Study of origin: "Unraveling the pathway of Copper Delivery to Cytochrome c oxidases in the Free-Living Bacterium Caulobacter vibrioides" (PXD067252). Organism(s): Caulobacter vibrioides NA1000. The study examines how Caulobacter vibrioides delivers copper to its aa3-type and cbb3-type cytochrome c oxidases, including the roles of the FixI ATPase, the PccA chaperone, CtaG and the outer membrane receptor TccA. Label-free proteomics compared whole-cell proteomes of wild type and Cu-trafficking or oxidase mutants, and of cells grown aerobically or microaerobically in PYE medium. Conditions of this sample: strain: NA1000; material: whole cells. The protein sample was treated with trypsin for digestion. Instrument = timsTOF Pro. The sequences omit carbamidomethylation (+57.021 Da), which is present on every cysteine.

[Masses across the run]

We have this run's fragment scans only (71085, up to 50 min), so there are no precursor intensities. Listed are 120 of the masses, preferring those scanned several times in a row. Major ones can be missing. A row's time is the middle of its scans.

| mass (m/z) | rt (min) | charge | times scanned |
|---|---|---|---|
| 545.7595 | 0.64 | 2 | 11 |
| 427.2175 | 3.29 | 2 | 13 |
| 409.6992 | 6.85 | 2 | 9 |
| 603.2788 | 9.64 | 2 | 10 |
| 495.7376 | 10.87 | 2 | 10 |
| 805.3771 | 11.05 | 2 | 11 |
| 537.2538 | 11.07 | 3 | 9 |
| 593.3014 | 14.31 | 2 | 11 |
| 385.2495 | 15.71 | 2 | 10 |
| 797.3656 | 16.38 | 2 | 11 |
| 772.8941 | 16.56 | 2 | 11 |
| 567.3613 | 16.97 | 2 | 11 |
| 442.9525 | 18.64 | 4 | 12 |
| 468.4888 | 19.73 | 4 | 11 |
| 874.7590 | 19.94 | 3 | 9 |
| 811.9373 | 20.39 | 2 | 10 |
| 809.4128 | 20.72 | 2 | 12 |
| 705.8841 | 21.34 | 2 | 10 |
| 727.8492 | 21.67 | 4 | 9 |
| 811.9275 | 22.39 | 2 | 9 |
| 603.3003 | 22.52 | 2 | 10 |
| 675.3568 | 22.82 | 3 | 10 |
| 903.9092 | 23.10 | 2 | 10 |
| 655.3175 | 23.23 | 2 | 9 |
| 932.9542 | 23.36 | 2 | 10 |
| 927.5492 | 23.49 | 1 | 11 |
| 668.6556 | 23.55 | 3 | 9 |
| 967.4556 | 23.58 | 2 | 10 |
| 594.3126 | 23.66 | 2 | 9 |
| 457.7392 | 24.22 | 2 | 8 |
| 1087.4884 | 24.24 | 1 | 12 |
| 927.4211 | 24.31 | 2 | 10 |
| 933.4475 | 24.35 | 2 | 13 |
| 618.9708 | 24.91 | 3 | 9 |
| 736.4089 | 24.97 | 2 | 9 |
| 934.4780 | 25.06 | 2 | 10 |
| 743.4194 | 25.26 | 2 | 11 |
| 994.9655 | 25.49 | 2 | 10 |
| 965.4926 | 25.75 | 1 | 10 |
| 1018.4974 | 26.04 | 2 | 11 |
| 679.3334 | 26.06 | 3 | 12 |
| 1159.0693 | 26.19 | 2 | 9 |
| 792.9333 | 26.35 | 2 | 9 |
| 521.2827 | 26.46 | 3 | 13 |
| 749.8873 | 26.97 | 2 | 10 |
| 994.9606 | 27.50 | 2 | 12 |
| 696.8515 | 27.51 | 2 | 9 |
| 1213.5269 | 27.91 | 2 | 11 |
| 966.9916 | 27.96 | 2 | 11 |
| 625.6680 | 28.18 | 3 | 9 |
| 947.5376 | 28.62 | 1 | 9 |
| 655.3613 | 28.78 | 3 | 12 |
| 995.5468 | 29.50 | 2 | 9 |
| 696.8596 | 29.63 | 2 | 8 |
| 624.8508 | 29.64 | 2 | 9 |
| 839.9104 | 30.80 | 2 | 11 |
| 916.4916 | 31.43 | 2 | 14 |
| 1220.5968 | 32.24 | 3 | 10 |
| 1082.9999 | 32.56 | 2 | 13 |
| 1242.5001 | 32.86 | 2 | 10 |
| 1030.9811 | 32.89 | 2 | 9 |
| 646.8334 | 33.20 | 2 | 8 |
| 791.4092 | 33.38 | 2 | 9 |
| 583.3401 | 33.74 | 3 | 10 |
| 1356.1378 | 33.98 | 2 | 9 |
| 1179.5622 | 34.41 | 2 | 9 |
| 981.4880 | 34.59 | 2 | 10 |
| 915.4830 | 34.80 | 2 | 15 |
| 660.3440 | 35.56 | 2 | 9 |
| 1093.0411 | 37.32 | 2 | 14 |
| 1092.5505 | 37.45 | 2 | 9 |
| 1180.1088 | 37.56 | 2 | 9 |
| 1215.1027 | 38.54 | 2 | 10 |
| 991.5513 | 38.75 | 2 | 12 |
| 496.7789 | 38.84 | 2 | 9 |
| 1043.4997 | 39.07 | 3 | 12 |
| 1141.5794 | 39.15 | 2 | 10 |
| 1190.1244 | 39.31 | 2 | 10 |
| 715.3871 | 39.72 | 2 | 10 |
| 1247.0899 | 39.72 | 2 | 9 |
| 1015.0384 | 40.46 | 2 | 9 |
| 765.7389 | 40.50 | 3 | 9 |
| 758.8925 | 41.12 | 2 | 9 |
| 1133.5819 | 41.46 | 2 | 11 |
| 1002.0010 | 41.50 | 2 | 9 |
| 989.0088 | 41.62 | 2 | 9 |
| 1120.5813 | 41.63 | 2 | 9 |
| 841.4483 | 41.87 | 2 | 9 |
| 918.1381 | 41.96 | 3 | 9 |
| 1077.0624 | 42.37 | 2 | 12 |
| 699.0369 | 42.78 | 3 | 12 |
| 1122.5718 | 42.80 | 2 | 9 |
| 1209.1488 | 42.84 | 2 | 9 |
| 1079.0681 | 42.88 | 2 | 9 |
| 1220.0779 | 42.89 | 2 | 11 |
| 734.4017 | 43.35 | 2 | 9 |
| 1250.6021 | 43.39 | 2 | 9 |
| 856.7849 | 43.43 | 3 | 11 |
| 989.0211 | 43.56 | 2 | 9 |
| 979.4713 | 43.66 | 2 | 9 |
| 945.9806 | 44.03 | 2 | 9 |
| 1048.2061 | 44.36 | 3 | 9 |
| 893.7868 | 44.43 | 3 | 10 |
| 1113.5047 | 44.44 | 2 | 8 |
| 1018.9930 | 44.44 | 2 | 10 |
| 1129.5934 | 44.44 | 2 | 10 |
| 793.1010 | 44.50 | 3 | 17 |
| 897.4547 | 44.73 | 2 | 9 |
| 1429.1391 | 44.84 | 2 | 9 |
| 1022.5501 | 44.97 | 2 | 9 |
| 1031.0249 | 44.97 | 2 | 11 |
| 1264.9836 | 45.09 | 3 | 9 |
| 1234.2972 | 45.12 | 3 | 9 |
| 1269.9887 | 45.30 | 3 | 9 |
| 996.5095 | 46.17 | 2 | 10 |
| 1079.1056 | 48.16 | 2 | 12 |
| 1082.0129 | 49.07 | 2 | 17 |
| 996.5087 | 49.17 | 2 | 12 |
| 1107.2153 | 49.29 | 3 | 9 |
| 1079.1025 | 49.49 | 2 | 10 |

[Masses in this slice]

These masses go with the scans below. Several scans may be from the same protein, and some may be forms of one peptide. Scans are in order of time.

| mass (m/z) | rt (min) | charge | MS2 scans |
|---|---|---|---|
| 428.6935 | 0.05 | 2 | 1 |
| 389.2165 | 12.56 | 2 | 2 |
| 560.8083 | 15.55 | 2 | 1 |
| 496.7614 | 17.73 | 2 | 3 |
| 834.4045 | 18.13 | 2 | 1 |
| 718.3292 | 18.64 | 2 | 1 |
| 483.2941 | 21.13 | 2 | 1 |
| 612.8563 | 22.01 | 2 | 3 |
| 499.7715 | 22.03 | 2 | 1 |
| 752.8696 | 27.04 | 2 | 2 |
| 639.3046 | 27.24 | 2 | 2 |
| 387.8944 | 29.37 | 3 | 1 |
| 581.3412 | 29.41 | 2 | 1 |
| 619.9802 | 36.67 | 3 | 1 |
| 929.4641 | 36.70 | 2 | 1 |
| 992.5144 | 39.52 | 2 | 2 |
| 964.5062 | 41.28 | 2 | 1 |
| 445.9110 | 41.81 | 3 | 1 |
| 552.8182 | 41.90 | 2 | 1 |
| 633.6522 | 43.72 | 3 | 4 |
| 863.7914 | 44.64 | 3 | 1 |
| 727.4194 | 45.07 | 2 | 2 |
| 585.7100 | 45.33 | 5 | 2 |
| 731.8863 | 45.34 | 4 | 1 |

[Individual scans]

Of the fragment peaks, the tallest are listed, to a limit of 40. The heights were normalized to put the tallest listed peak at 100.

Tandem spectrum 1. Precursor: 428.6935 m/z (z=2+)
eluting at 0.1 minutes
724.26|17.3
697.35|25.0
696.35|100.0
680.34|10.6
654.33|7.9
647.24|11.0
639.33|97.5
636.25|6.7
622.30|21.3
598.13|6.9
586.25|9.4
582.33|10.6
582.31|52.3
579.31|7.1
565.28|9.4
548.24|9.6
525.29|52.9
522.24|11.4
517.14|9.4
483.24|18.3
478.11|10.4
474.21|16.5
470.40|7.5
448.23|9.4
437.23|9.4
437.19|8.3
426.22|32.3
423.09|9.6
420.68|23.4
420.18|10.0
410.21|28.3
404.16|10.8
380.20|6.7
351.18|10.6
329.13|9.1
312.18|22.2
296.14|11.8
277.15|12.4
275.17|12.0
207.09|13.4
Peak assignments:
312.18	y2 +HR
426.22	y3 +N
525.29	y4 +V
582.31	y5 +G
639.33	y6 +G
696.35	y7 +G
565.28	y5-NH3
622.30	y6-NH3
420.18	p-NH3++
351.18	int. VNH
Interpretation: CGGGVNHR [almost certain]

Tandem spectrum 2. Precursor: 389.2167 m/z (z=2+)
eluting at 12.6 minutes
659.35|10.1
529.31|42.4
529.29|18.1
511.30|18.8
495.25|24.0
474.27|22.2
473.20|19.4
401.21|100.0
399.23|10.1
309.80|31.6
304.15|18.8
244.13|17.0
Peak assignments: no assignments
Interpretation: no peptide assigned

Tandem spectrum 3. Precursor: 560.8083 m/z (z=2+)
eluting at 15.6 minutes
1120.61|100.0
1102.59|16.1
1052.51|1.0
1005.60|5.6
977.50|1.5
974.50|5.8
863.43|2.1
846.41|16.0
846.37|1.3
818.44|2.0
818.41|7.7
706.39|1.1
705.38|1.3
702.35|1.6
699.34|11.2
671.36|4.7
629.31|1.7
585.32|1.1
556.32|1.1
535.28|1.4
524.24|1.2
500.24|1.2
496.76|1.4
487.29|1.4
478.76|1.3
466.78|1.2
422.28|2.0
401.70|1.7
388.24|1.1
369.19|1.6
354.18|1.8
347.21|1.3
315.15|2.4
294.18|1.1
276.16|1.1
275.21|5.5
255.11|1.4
Peak assignments:
275.21	y2 +KK
422.28	y3 +F
1005.60	y8
500.24	b4
699.34	b6 +QA
846.41	b7 +F
974.50	b8 +K
255.11	b2-NH3
354.18	b3-NH3
478.76	b8-H2O++
818.41	a7
1120.61	p
Interpretation: DRVEQAFKK [almost certain]

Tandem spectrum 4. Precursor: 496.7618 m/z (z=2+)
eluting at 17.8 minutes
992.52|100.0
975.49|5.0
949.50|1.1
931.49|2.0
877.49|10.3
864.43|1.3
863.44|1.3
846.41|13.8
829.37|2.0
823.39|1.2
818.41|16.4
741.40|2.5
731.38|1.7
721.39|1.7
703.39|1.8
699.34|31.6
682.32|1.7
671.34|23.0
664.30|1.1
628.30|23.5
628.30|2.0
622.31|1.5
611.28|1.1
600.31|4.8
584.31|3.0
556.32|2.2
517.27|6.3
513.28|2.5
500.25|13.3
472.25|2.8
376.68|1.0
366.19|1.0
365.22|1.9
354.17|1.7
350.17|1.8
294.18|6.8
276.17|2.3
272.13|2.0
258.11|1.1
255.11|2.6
Compared with scan 3, the neutral mass is about 128.09 Da lighter. Recurring here: scan 3's b4, b6 and b7. Moved by the same mass: that scan's y3 to 294.18 (y2 here), y8 to 877.49 (y7 here).
Peak assignments:
294.18	y2 +FK
365.22	y3 +A
622.31	y5 +EQ
721.39	y6 +V
877.49	y7 +R
272.13	b2 +DR
500.25	b4 +VE
628.30	b5 +Q
699.34	b6 +A
350.17	b6++
846.41	b7 +F
276.17	y2-H2O
255.11	b2-NH3
354.17	b3-NH3
611.28	b5-NH3
682.32	b6-NH3
472.25	a4
600.31	a5
671.34	a6
818.41	a7
992.52	p
513.28	int. RVEQ
Interpretation: DRVEQAFK [almost certain]

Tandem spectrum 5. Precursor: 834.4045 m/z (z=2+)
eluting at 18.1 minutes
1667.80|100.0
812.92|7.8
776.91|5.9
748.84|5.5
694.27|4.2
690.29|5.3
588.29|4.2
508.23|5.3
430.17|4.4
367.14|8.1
Peak assignments:
367.14	b3 +DNH
1667.80	p
Interpretation: DNHVAACGGVGEAVRR [about even]

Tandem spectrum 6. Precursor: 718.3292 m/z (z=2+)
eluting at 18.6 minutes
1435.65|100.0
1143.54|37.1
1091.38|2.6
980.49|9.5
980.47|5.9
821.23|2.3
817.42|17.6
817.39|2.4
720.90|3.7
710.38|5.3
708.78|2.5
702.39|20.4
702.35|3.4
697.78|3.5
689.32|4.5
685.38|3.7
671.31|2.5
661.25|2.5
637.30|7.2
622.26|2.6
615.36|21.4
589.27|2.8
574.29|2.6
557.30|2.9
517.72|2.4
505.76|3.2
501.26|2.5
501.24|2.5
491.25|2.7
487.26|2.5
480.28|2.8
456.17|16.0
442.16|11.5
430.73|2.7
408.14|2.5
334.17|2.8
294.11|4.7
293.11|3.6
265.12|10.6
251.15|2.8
Peak assignments:
615.36	y6
702.39	y7 +S
817.42	y8 +D
980.49	y9 +Y
1143.54	y10 +Y
293.11	b2 +YE
456.17	b3 +Y
685.38	y7-NH3
265.12	a2
1435.65	p
442.16	int. YYD
Interpretation: YEYYDSPASGRK [highly likely]

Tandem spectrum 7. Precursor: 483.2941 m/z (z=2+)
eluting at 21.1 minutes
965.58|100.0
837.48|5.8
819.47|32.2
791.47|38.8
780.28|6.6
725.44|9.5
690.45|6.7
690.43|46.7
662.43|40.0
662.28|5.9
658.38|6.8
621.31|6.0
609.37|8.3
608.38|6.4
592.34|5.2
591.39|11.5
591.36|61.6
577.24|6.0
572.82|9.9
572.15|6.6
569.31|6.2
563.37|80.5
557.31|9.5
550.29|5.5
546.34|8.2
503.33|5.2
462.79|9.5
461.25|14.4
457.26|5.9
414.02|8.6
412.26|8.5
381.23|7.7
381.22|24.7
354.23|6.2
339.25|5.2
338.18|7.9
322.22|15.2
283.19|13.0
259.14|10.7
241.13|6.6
Peak assignments: no assignments
Interpretation: unidentified

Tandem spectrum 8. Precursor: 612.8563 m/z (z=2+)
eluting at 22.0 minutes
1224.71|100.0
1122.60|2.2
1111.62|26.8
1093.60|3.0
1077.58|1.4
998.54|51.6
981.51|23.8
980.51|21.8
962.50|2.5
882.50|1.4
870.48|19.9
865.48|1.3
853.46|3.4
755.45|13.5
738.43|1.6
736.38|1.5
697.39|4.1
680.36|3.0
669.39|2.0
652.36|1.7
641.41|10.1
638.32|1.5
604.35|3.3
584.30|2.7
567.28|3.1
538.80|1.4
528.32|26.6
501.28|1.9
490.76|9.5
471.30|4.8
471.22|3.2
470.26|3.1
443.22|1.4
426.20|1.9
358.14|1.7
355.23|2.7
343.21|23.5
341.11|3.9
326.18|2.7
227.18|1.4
Peak assignments:
343.21	y3 +PAR
471.30	y4 +K
528.32	y5 +G
641.41	y6 +L
755.45	y7 +N
870.48	y8 +D
998.54	y9 +Q
1111.62	y10 +L
227.18	b2 +LL
355.23	b3 +Q
470.26	b4 +D
584.30	b5 +N
697.39	b6 +L
882.50	b8 +GK
326.18	y3-NH3
738.43	y7-NH3
853.46	y8-NH3
981.51	y9-NH3
490.76	y9-H2O++
1093.60	y10-H2O
567.28	b5-NH3
680.36	b6-NH3
865.48	b8-NH3
669.39	a6
604.35	p-NH3++
1224.71	p
471.22	int. LQDN
Interpretation: LLQDNLGKPAR [almost certain]

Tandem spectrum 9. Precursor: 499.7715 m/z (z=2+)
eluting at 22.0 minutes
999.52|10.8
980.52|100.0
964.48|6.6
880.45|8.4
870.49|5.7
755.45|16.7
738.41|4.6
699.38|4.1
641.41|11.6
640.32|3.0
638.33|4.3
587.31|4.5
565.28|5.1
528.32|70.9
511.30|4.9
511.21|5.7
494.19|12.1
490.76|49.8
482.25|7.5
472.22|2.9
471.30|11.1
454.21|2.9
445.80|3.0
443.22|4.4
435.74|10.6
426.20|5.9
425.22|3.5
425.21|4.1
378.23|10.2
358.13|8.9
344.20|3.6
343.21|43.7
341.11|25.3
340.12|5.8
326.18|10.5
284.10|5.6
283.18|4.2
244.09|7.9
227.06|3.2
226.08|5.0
Compared with scan 8, the neutral mass is about 226.17 Da lighter. The peaks in common include that scan's y3, y4, y5, y6, y7 and y8. Shifted by that mass: scan 8's b4 to 244.09 (b2 here), b5 to 358.13 (b3 here).
Peak assignments:
343.21	y3 +PAR
471.30	y4 +K
528.32	y5 +G
641.41	y6 +L
755.45	y7 +N
378.23	y7++
870.49	y8 +D
435.74	y8++
244.09	b2 +QD
358.13	b3 +N
326.18	y3-NH3
511.30	y5-NH3
226.08	b2-H2O
227.06	b2-NH3
340.12	b3-H2O
341.11	b3-NH3
511.21	b5-NH3
490.76	p-H2O++
283.18	int. GKP
Interpretation: QDNLGKPAR [almost certain]

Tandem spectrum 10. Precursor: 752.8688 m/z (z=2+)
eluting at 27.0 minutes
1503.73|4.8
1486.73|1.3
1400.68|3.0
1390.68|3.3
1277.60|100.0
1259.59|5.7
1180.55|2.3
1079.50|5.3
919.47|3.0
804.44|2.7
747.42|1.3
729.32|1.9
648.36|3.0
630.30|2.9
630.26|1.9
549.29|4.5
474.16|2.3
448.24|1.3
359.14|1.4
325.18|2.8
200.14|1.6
Peak assignments:
448.24	y4
549.29	y5 +T
648.36	y6 +V
747.42	y7 +V
804.44	y8 +G
919.47	y9 +D
1079.50	y10 +C
1180.55	y11 +T
1277.60	y12 +P
1390.68	y13 +L
325.18	b3 +NLP
1259.59	y12-H2O
630.30	y12-H2O++
200.14	a2
359.14	int. PTC
474.16	int. PTCD
630.26	int. PTCDGV
Interpretation: NLPTCDGVVTTAEK [almost certain]

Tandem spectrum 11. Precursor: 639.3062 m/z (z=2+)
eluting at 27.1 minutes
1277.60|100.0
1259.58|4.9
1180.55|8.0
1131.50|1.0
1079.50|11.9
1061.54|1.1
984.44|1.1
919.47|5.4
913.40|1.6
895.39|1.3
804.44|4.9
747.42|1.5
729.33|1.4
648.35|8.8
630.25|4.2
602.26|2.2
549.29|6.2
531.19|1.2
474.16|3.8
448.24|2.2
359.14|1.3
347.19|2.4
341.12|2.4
Against scan 10, this peptide measures about 227.13 Da lighter. Recurring here: that scan's y4, y5, y6, y7, y8, y9, y10 and y11.
Peak assignments:
347.19	y3 +AEK
448.24	y4 +T
549.29	y5 +T
648.35	y6 +V
747.42	y7 +V
804.44	y8 +G
919.47	y9 +D
1079.50	y10 +C
1180.55	y11 +T
359.14	b3 +PTC
474.16	b4 +D
531.19	b5 +G
630.25	b6 +V
729.33	b7 +V
1131.50	b11
341.12	b3-H2O
913.40	b9-H2O
984.44	b10-H2O
602.26	a6
1277.60	p
Interpretation: PTCDGVVTTAEK [almost certain]

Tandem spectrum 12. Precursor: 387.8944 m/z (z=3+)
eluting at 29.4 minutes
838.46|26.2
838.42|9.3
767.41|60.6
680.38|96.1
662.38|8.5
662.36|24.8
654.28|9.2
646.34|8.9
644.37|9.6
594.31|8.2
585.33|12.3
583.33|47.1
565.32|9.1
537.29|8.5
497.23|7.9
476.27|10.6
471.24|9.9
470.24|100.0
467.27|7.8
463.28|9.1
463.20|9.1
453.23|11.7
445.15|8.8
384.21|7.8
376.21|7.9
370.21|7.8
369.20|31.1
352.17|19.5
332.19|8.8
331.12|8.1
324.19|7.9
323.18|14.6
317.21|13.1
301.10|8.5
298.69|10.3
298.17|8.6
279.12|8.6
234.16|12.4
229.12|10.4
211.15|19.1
Peak assignments:
369.20	y3 +HGR
470.24	y4 +T
583.33	y5 +L
680.38	y6 +P
767.41	y7 +S
384.21	y7++
838.46	y8 +A
476.27	y9++ +L
211.15	b2 +LP
352.17	y3-NH3
453.23	y4-NH3
565.32	y5-H2O
662.38	y6-H2O
467.27	y9-H2O++
298.17	int. SPL
Interpretation: LPLASPLTHGR [almost certain]

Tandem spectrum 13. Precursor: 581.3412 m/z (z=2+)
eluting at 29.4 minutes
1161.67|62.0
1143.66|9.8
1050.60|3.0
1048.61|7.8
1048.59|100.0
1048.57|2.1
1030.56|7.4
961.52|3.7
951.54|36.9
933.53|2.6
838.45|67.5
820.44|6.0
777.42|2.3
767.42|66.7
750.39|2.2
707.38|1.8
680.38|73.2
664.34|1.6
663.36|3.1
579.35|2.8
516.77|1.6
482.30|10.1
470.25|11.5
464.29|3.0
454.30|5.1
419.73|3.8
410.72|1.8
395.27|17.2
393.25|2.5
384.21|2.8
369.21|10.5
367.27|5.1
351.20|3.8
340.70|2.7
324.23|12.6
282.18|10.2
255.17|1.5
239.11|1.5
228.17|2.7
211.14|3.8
The same neutral mass as scan 12, in a different charge state and at about the same time. Shared peaks include scan 12's b2, y4, y6, y7, y7++ and y8.
Peak assignments:
470.25	y4
680.38	y6 +PL
340.70	y6++
767.42	y7 +S
384.21	y7++
838.45	y8 +A
419.73	y8++
951.54	y9 +L
1048.59	y10 +P
211.14	b2 +LP
324.23	b3 +L
395.27	b4 +A
482.30	b5 +S
579.35	b6 +P
663.36	y6-NH3
750.39	y7-NH3
820.44	y8-H2O
410.72	y8-H2O++
933.53	y9-H2O
464.29	b5-H2O
367.27	a4
454.30	a5
1161.67	p
282.18	int. PLA
369.21	int. PLAS
Interpretation: LPLASPLTHGR [almost certain]

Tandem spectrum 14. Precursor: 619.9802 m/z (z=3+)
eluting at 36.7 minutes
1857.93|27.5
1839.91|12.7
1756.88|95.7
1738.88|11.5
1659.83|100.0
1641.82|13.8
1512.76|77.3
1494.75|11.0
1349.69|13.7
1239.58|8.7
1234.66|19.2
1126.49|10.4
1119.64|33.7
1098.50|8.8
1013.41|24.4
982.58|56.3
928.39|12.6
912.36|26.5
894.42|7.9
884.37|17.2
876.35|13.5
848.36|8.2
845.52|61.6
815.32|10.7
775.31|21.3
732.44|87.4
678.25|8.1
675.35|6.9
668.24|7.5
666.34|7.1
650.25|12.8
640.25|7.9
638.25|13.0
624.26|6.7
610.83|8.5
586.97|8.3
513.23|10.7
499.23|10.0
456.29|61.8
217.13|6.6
Peak assignments:
456.29	y4
732.44	y6 +LY
845.52	y7 +L
982.58	y8 +H
1119.64	y9 +H
1234.66	y10 +D
1349.69	y11 +D
675.35	y11++
1512.76	y12 +Y
1659.83	y13 +F
1756.88	y14 +P
624.26	b5
876.35	b7 +DH
1013.41	b8 +H
1126.49	b9 +L
1239.58	b10 +L
666.34	y11-H2O++
1494.75	y12-H2O
1641.82	y13-H2O
1738.88	y14-H2O
848.36	a7
1098.50	a9
1857.93	p
638.25	int. PFYDD
775.31	int. PFYDDH
Interpretation: TPFYDDHHLLYPIAR [almost certain]

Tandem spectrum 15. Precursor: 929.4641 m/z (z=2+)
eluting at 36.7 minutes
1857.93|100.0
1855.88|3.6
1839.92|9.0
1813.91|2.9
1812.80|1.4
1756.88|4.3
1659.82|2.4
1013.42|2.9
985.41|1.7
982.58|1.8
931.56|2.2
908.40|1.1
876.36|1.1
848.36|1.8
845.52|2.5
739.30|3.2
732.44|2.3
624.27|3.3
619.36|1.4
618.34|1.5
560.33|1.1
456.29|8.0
Same neutral mass as scan 14, at another charge and at about the same time. The peaks in common include that scan's b7, b8, y4, y6, y7, y8, y13 and y14.
Peak assignments:
456.29	y4
619.36	y5 +Y
732.44	y6 +L
845.52	y7 +L
982.58	y8 +H
560.33	y9++ +H
1659.82	y13
1756.88	y14 +P
624.27	b5
739.30	b6 +D
876.36	b7 +H
1013.42	b8 +H
848.36	a7
1857.93	p
Interpretation: TPFYDDHHLLYPIAR [almost certain]

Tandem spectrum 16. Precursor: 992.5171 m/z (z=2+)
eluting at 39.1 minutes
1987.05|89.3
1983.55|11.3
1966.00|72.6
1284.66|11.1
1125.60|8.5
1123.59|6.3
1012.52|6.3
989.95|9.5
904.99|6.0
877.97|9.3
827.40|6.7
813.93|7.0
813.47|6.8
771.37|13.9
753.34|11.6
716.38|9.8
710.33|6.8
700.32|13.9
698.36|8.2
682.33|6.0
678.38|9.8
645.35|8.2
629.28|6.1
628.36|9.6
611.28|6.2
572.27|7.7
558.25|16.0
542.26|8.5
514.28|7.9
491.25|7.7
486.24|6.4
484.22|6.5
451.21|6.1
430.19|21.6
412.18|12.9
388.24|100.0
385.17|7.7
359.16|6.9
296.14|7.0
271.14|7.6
Peak assignments:
388.24	y3 +GRR
645.35	y6 +AAD
716.38	y7 +A
678.38	y14++
877.97	y18++
359.16	b4
430.19	b5 +A
558.25	b6 +Q
629.28	b7 +A
700.32	b8 +A
771.37	b9 +A
486.24	y4-NH3
698.36	y7-H2O
827.40	y8-H2O
1012.52	y10-NH3
1125.60	y11-NH3
412.18	b5-H2O
611.28	b7-H2O
682.33	b8-H2O
753.34	b9-H2O
271.14	int. AQA
Interpretation: SAAEAQAAAALLAEAAADGRR [almost certain]

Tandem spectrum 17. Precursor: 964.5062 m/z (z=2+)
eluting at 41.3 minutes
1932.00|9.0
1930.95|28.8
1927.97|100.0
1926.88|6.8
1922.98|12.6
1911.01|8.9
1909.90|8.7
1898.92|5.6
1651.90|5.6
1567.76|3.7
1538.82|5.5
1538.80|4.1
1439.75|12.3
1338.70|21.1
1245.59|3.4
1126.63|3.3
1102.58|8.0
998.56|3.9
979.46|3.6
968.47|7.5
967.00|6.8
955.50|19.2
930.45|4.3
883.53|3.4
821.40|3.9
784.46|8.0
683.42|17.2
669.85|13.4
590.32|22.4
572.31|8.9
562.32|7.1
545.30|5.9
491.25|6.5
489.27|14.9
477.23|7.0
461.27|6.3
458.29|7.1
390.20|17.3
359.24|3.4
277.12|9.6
Peak assignments:
359.24	y3 +LAR
683.42	y7
784.46	y8 +T
883.53	y9 +V
998.56	y10 +D
1126.63	y12 +GA
1338.70	y14 +PD
669.85	y14++
1439.75	y15 +T
1538.82	y16 +V
1651.90	y17 +I
277.12	b2 +FE
390.20	b3 +I
489.27	b4 +V
590.32	b5 +T
930.45	b9
1245.59	b12 +DVT
572.31	b5-H2O
461.27	a4
562.32	a5
955.50	p-H2O++
Interpretation: FEIVTPDGADVTPGAVLAR [almost certain]

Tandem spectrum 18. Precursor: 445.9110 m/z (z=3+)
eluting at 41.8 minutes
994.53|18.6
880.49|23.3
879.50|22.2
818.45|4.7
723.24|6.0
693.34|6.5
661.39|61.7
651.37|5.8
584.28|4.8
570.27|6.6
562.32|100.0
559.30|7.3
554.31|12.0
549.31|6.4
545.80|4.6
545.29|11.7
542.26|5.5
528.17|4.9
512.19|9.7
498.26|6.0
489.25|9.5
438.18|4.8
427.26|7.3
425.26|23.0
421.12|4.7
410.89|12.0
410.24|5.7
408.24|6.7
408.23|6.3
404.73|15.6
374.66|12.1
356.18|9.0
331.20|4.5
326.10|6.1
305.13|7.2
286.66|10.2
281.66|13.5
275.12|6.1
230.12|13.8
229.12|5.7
Peak assignments:
425.26	y3 +HLR
562.32	y4 +H
281.66	y4++
661.39	y5 +V
331.20	y5++
404.73	y6++ +F
879.50	y7 +A
994.53	y8 +D
554.31	y9++ +I
229.12	b2 +DL
408.24	y3-NH3
545.29	y4-NH3
489.25	y8-NH3++
880.49	y7 13C
Interpretation: DLIDAFVHHLR [almost certain]

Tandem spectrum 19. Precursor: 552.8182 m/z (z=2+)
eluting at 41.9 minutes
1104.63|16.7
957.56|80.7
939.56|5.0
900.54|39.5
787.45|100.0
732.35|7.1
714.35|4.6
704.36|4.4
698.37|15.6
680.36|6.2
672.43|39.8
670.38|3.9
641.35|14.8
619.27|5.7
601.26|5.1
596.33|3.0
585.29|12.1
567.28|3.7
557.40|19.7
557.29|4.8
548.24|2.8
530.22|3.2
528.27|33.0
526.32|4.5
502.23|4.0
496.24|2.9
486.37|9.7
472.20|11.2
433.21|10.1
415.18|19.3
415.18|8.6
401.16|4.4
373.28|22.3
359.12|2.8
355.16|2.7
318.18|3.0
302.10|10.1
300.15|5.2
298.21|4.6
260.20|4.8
Peak assignments:
260.20	y2 +IK
373.28	y3 +L
486.37	y4 +I
557.40	y5 +A
672.43	y6 +D
787.45	y7 +D
900.54	y8 +L
957.56	y9 +G
318.18	b3 +FGL
433.21	b4 +D
548.24	b5 +D
619.27	b6 +A
732.35	b7 +I
530.22	b5-H2O
601.26	b6-H2O
714.35	b7-H2O
704.36	a7
1104.63	p
298.21	int. AIL
300.15	int. DAI
302.10	int. DDA
401.16	int. GLDD
415.18	int. LDDA
Interpretation: FGLDDAILIK [almost certain]

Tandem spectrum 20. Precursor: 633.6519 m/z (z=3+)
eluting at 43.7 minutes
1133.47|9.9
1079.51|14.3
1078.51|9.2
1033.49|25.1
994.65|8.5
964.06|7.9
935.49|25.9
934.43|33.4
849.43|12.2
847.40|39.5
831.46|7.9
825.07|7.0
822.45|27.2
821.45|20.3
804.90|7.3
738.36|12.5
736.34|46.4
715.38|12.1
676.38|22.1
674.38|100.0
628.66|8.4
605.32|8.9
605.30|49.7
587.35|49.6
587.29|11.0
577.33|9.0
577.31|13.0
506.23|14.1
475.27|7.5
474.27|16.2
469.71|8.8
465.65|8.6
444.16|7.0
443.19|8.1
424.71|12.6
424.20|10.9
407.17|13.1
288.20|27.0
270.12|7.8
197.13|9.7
Peak assignments:
288.20	y2 +LR
474.27	y4 +AD
587.35	y5 +L
674.38	y6 +S
821.45	y7 +F
935.49	y8 +N
407.17	b4
506.23	b5 +V
605.30	b6 +V
736.34	b7 +M
849.43	b8 +L
1078.51	b10 +DN
1033.49	y9-NH3
587.29	b6-H2O
577.31	a6
Interpretation: HGPDVVMLDNFSLADLR [almost certain]

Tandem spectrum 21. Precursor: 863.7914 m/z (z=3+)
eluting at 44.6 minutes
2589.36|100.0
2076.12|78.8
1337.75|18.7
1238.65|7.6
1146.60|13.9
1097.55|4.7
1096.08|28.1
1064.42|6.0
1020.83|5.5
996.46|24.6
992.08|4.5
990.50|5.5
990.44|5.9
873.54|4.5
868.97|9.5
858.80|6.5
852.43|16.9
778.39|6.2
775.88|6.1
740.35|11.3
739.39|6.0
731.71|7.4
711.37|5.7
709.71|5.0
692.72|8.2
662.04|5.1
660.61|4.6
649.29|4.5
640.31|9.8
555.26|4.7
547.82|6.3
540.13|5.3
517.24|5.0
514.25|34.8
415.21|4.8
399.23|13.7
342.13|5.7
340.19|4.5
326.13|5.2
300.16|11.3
Peak assignments:
873.54	y8
1337.75	y12
868.97	y15++ +WNV
2076.12	y18 +PEI
1096.08	y19++ +D
1238.65	y22++ +GEV
300.16	b3 +LGE
399.23	b4 +V
514.25	b5 +D
740.35	b7 +PE
2589.36	p
340.19	int. PEI
342.13	int. DPE
640.31	int. PEIWN
Interpretation: LGEVDPEIWNVPFYGSKPSLTLK [highly likely]

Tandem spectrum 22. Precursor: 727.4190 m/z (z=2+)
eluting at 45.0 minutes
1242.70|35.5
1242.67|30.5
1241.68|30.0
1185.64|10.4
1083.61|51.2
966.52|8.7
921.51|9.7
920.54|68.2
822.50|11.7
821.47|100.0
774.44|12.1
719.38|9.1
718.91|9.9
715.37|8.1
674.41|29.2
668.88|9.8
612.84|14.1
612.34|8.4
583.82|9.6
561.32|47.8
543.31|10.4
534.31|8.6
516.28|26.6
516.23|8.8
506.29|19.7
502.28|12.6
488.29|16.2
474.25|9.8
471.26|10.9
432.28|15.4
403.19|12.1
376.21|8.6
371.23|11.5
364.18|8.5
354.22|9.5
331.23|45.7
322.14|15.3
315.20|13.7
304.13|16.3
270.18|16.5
Peak assignments:
331.23	y3 +ALK
432.28	y4 +T
561.32	y5 +E
674.41	y6 +I
821.47	y7 +F
920.54	y8 +V
1083.61	y9 +Y
1241.68	y11 +GT
270.18	b3 +VLG
371.23	b4 +T
543.31	y5-H2O
583.82	y10-H2O++
612.34	y11-H2O++
668.88	y12-H2O++
516.28	b5-H2O
718.91	p-NH3++
Interpretation: VLGTYVFIETALK [almost certain]

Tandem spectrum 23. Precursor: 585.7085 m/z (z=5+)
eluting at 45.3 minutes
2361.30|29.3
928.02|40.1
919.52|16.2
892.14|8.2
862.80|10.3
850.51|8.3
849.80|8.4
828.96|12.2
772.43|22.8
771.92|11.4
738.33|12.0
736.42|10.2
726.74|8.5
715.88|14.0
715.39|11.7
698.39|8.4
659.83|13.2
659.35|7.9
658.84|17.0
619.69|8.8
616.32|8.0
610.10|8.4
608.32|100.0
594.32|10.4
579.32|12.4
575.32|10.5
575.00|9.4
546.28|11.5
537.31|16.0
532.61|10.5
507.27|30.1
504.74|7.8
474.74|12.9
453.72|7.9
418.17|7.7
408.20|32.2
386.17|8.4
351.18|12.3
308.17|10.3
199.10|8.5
Peak assignments:
608.32	y5
736.42	y6 +K
537.31	y9++ +HSL
594.32	y10++ +N
658.84	y11++ +E
715.39	y12++ +I
771.92	y13++ +L
919.52	y8-NH3
351.18	int. AAAH
418.17	int. SSGW
Interpretation: FSSGWGAAAHVPTILIENHSLKPHAQR [highly likely]

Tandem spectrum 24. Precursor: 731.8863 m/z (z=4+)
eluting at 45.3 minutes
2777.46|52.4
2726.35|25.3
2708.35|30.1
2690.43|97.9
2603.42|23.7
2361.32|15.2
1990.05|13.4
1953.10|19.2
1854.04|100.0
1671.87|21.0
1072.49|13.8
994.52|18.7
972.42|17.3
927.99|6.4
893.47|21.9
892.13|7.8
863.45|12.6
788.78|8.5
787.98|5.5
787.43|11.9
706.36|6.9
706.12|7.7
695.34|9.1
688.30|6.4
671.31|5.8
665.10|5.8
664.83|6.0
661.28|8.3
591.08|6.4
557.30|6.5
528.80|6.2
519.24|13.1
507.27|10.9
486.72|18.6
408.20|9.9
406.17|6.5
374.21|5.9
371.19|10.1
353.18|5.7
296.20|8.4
Peak assignments:
374.21	y3 +AQR
1854.04	y16
1953.10	y17 +V
787.43	y22+++
2603.42	y24 +GW
2690.43	y25 +S
2777.46	y26 +S
972.42	b10
486.72	b10++
528.80	y9-NH3++
Interpretation: FSSGWGAAAHVPTILIENHSLKPHAQR [highly likely]

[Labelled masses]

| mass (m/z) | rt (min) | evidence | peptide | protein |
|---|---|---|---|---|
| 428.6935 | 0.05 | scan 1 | CGGGVNHR | Probable nicotinate-nucleotide pyrophosphorylase [carboxylating] (A0A0H3CB69) |
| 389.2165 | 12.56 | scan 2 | no label | - |
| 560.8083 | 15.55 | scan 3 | DRVEQAFKK | Lipoprotein (A0A0H3CBX8) |
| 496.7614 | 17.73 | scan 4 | DRVEQAFK | Lipoprotein (A0A0H3CBX8) |
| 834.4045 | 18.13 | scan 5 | DNHVAACGGVGEAVRR (uncertain) | Probable nicotinate-nucleotide pyrophosphorylase [carboxylating] (A0A0H3CB69), if the peptide is right |
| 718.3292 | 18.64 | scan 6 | YEYYDSPASGRK | Peptidase, M14 family (A0A0H3C5L8) |
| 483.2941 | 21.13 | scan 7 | no label | - |
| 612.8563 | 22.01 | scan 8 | LLQDNLGKPAR | Lipoprotein (A0A0H3CBX8) |
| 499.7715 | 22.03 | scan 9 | QDNLGKPAR | Lipoprotein (A0A0H3CBX8) |
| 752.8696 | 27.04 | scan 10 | NLPTCDGVVTTAEK | Lipoprotein (A0A0H3CBX8) |
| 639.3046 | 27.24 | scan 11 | PTCDGVVTTAEK | Lipoprotein (A0A0H3CBX8) |
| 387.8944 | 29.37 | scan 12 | LPLASPLTHGR | hdaA |
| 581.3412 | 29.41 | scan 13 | LPLASPLTHGR | hdaA |
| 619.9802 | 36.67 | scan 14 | TPFYDDHHLLYPIAR | Peptidase, M14 family (A0A0H3C5L8) |
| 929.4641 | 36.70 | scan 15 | TPFYDDHHLLYPIAR | Peptidase, M14 family (A0A0H3C5L8) |
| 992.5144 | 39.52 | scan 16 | SAAEAQAAAALLAEAAADGRR | hdaA |
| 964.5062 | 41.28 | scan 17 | FEIVTPDGADVTPGAVLAR | Probable nicotinate-nucleotide pyrophosphorylase [carboxylating] (A0A0H3CB69) |
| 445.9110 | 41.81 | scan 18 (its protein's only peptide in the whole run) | DLIDAFVHHLR | xynB2 (rests on one peptide) |
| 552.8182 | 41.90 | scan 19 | FGLDDAILIK | Probable nicotinate-nucleotide pyrophosphorylase [carboxylating] (A0A0H3CB69) |
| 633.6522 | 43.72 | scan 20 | HGPDVVMLDNFSLADLR | Probable nicotinate-nucleotide pyrophosphorylase [carboxylating] (A0A0H3CB69) |
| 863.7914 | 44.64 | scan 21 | LGEVDPEIWNVPFYGSKPSLTLK | Peptidase, M14 family (A0A0H3C5L8) |
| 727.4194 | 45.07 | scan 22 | VLGTYVFIETALK | Peptidase, M14 family (A0A0H3C5L8) |
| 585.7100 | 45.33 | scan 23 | FSSGWGAAAHVPTILIENHSLKPHAQR | Peptidase, M14 family (A0A0H3C5L8) |
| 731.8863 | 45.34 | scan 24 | FSSGWGAAAHVPTILIENHSLKPHAQR | Peptidase, M14 family (A0A0H3C5L8) |

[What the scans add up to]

- Scans 1, 17, 19 and 20: 4 peptides of Probable nicotinate-nucleotide pyrophosphorylase [carboxylating] (CCNA_03009, A0A0H3CB69). These scans cover residues 72-90, 153-170 and 213-229 of its 282 residues. Scan 5 may belong here too.
- Scans 3, 4, 8, 9, 10 and 11: 6 peptides of Lipoprotein (CCNA_02379, A0A0H3CBX8). These scans cover residues 73-97 and 148-156 of its 159 residues.
- Scans 6, 14, 15, 21, 22, 23 and 24: 5 peptides of Peptidase, M14 family (CCNA_00313, A0A0H3C5L8). These scans cover residues 305-344, 389-400, 405-427 and 591-605 of its 609 residues.
- Scans 12, 13 and 16: 2 peptides of Chromosome replication regulator protein HdaA (hdaA, A0A0H3C884). These scans cover residues 7-17 and 191-211 of its 230 residues.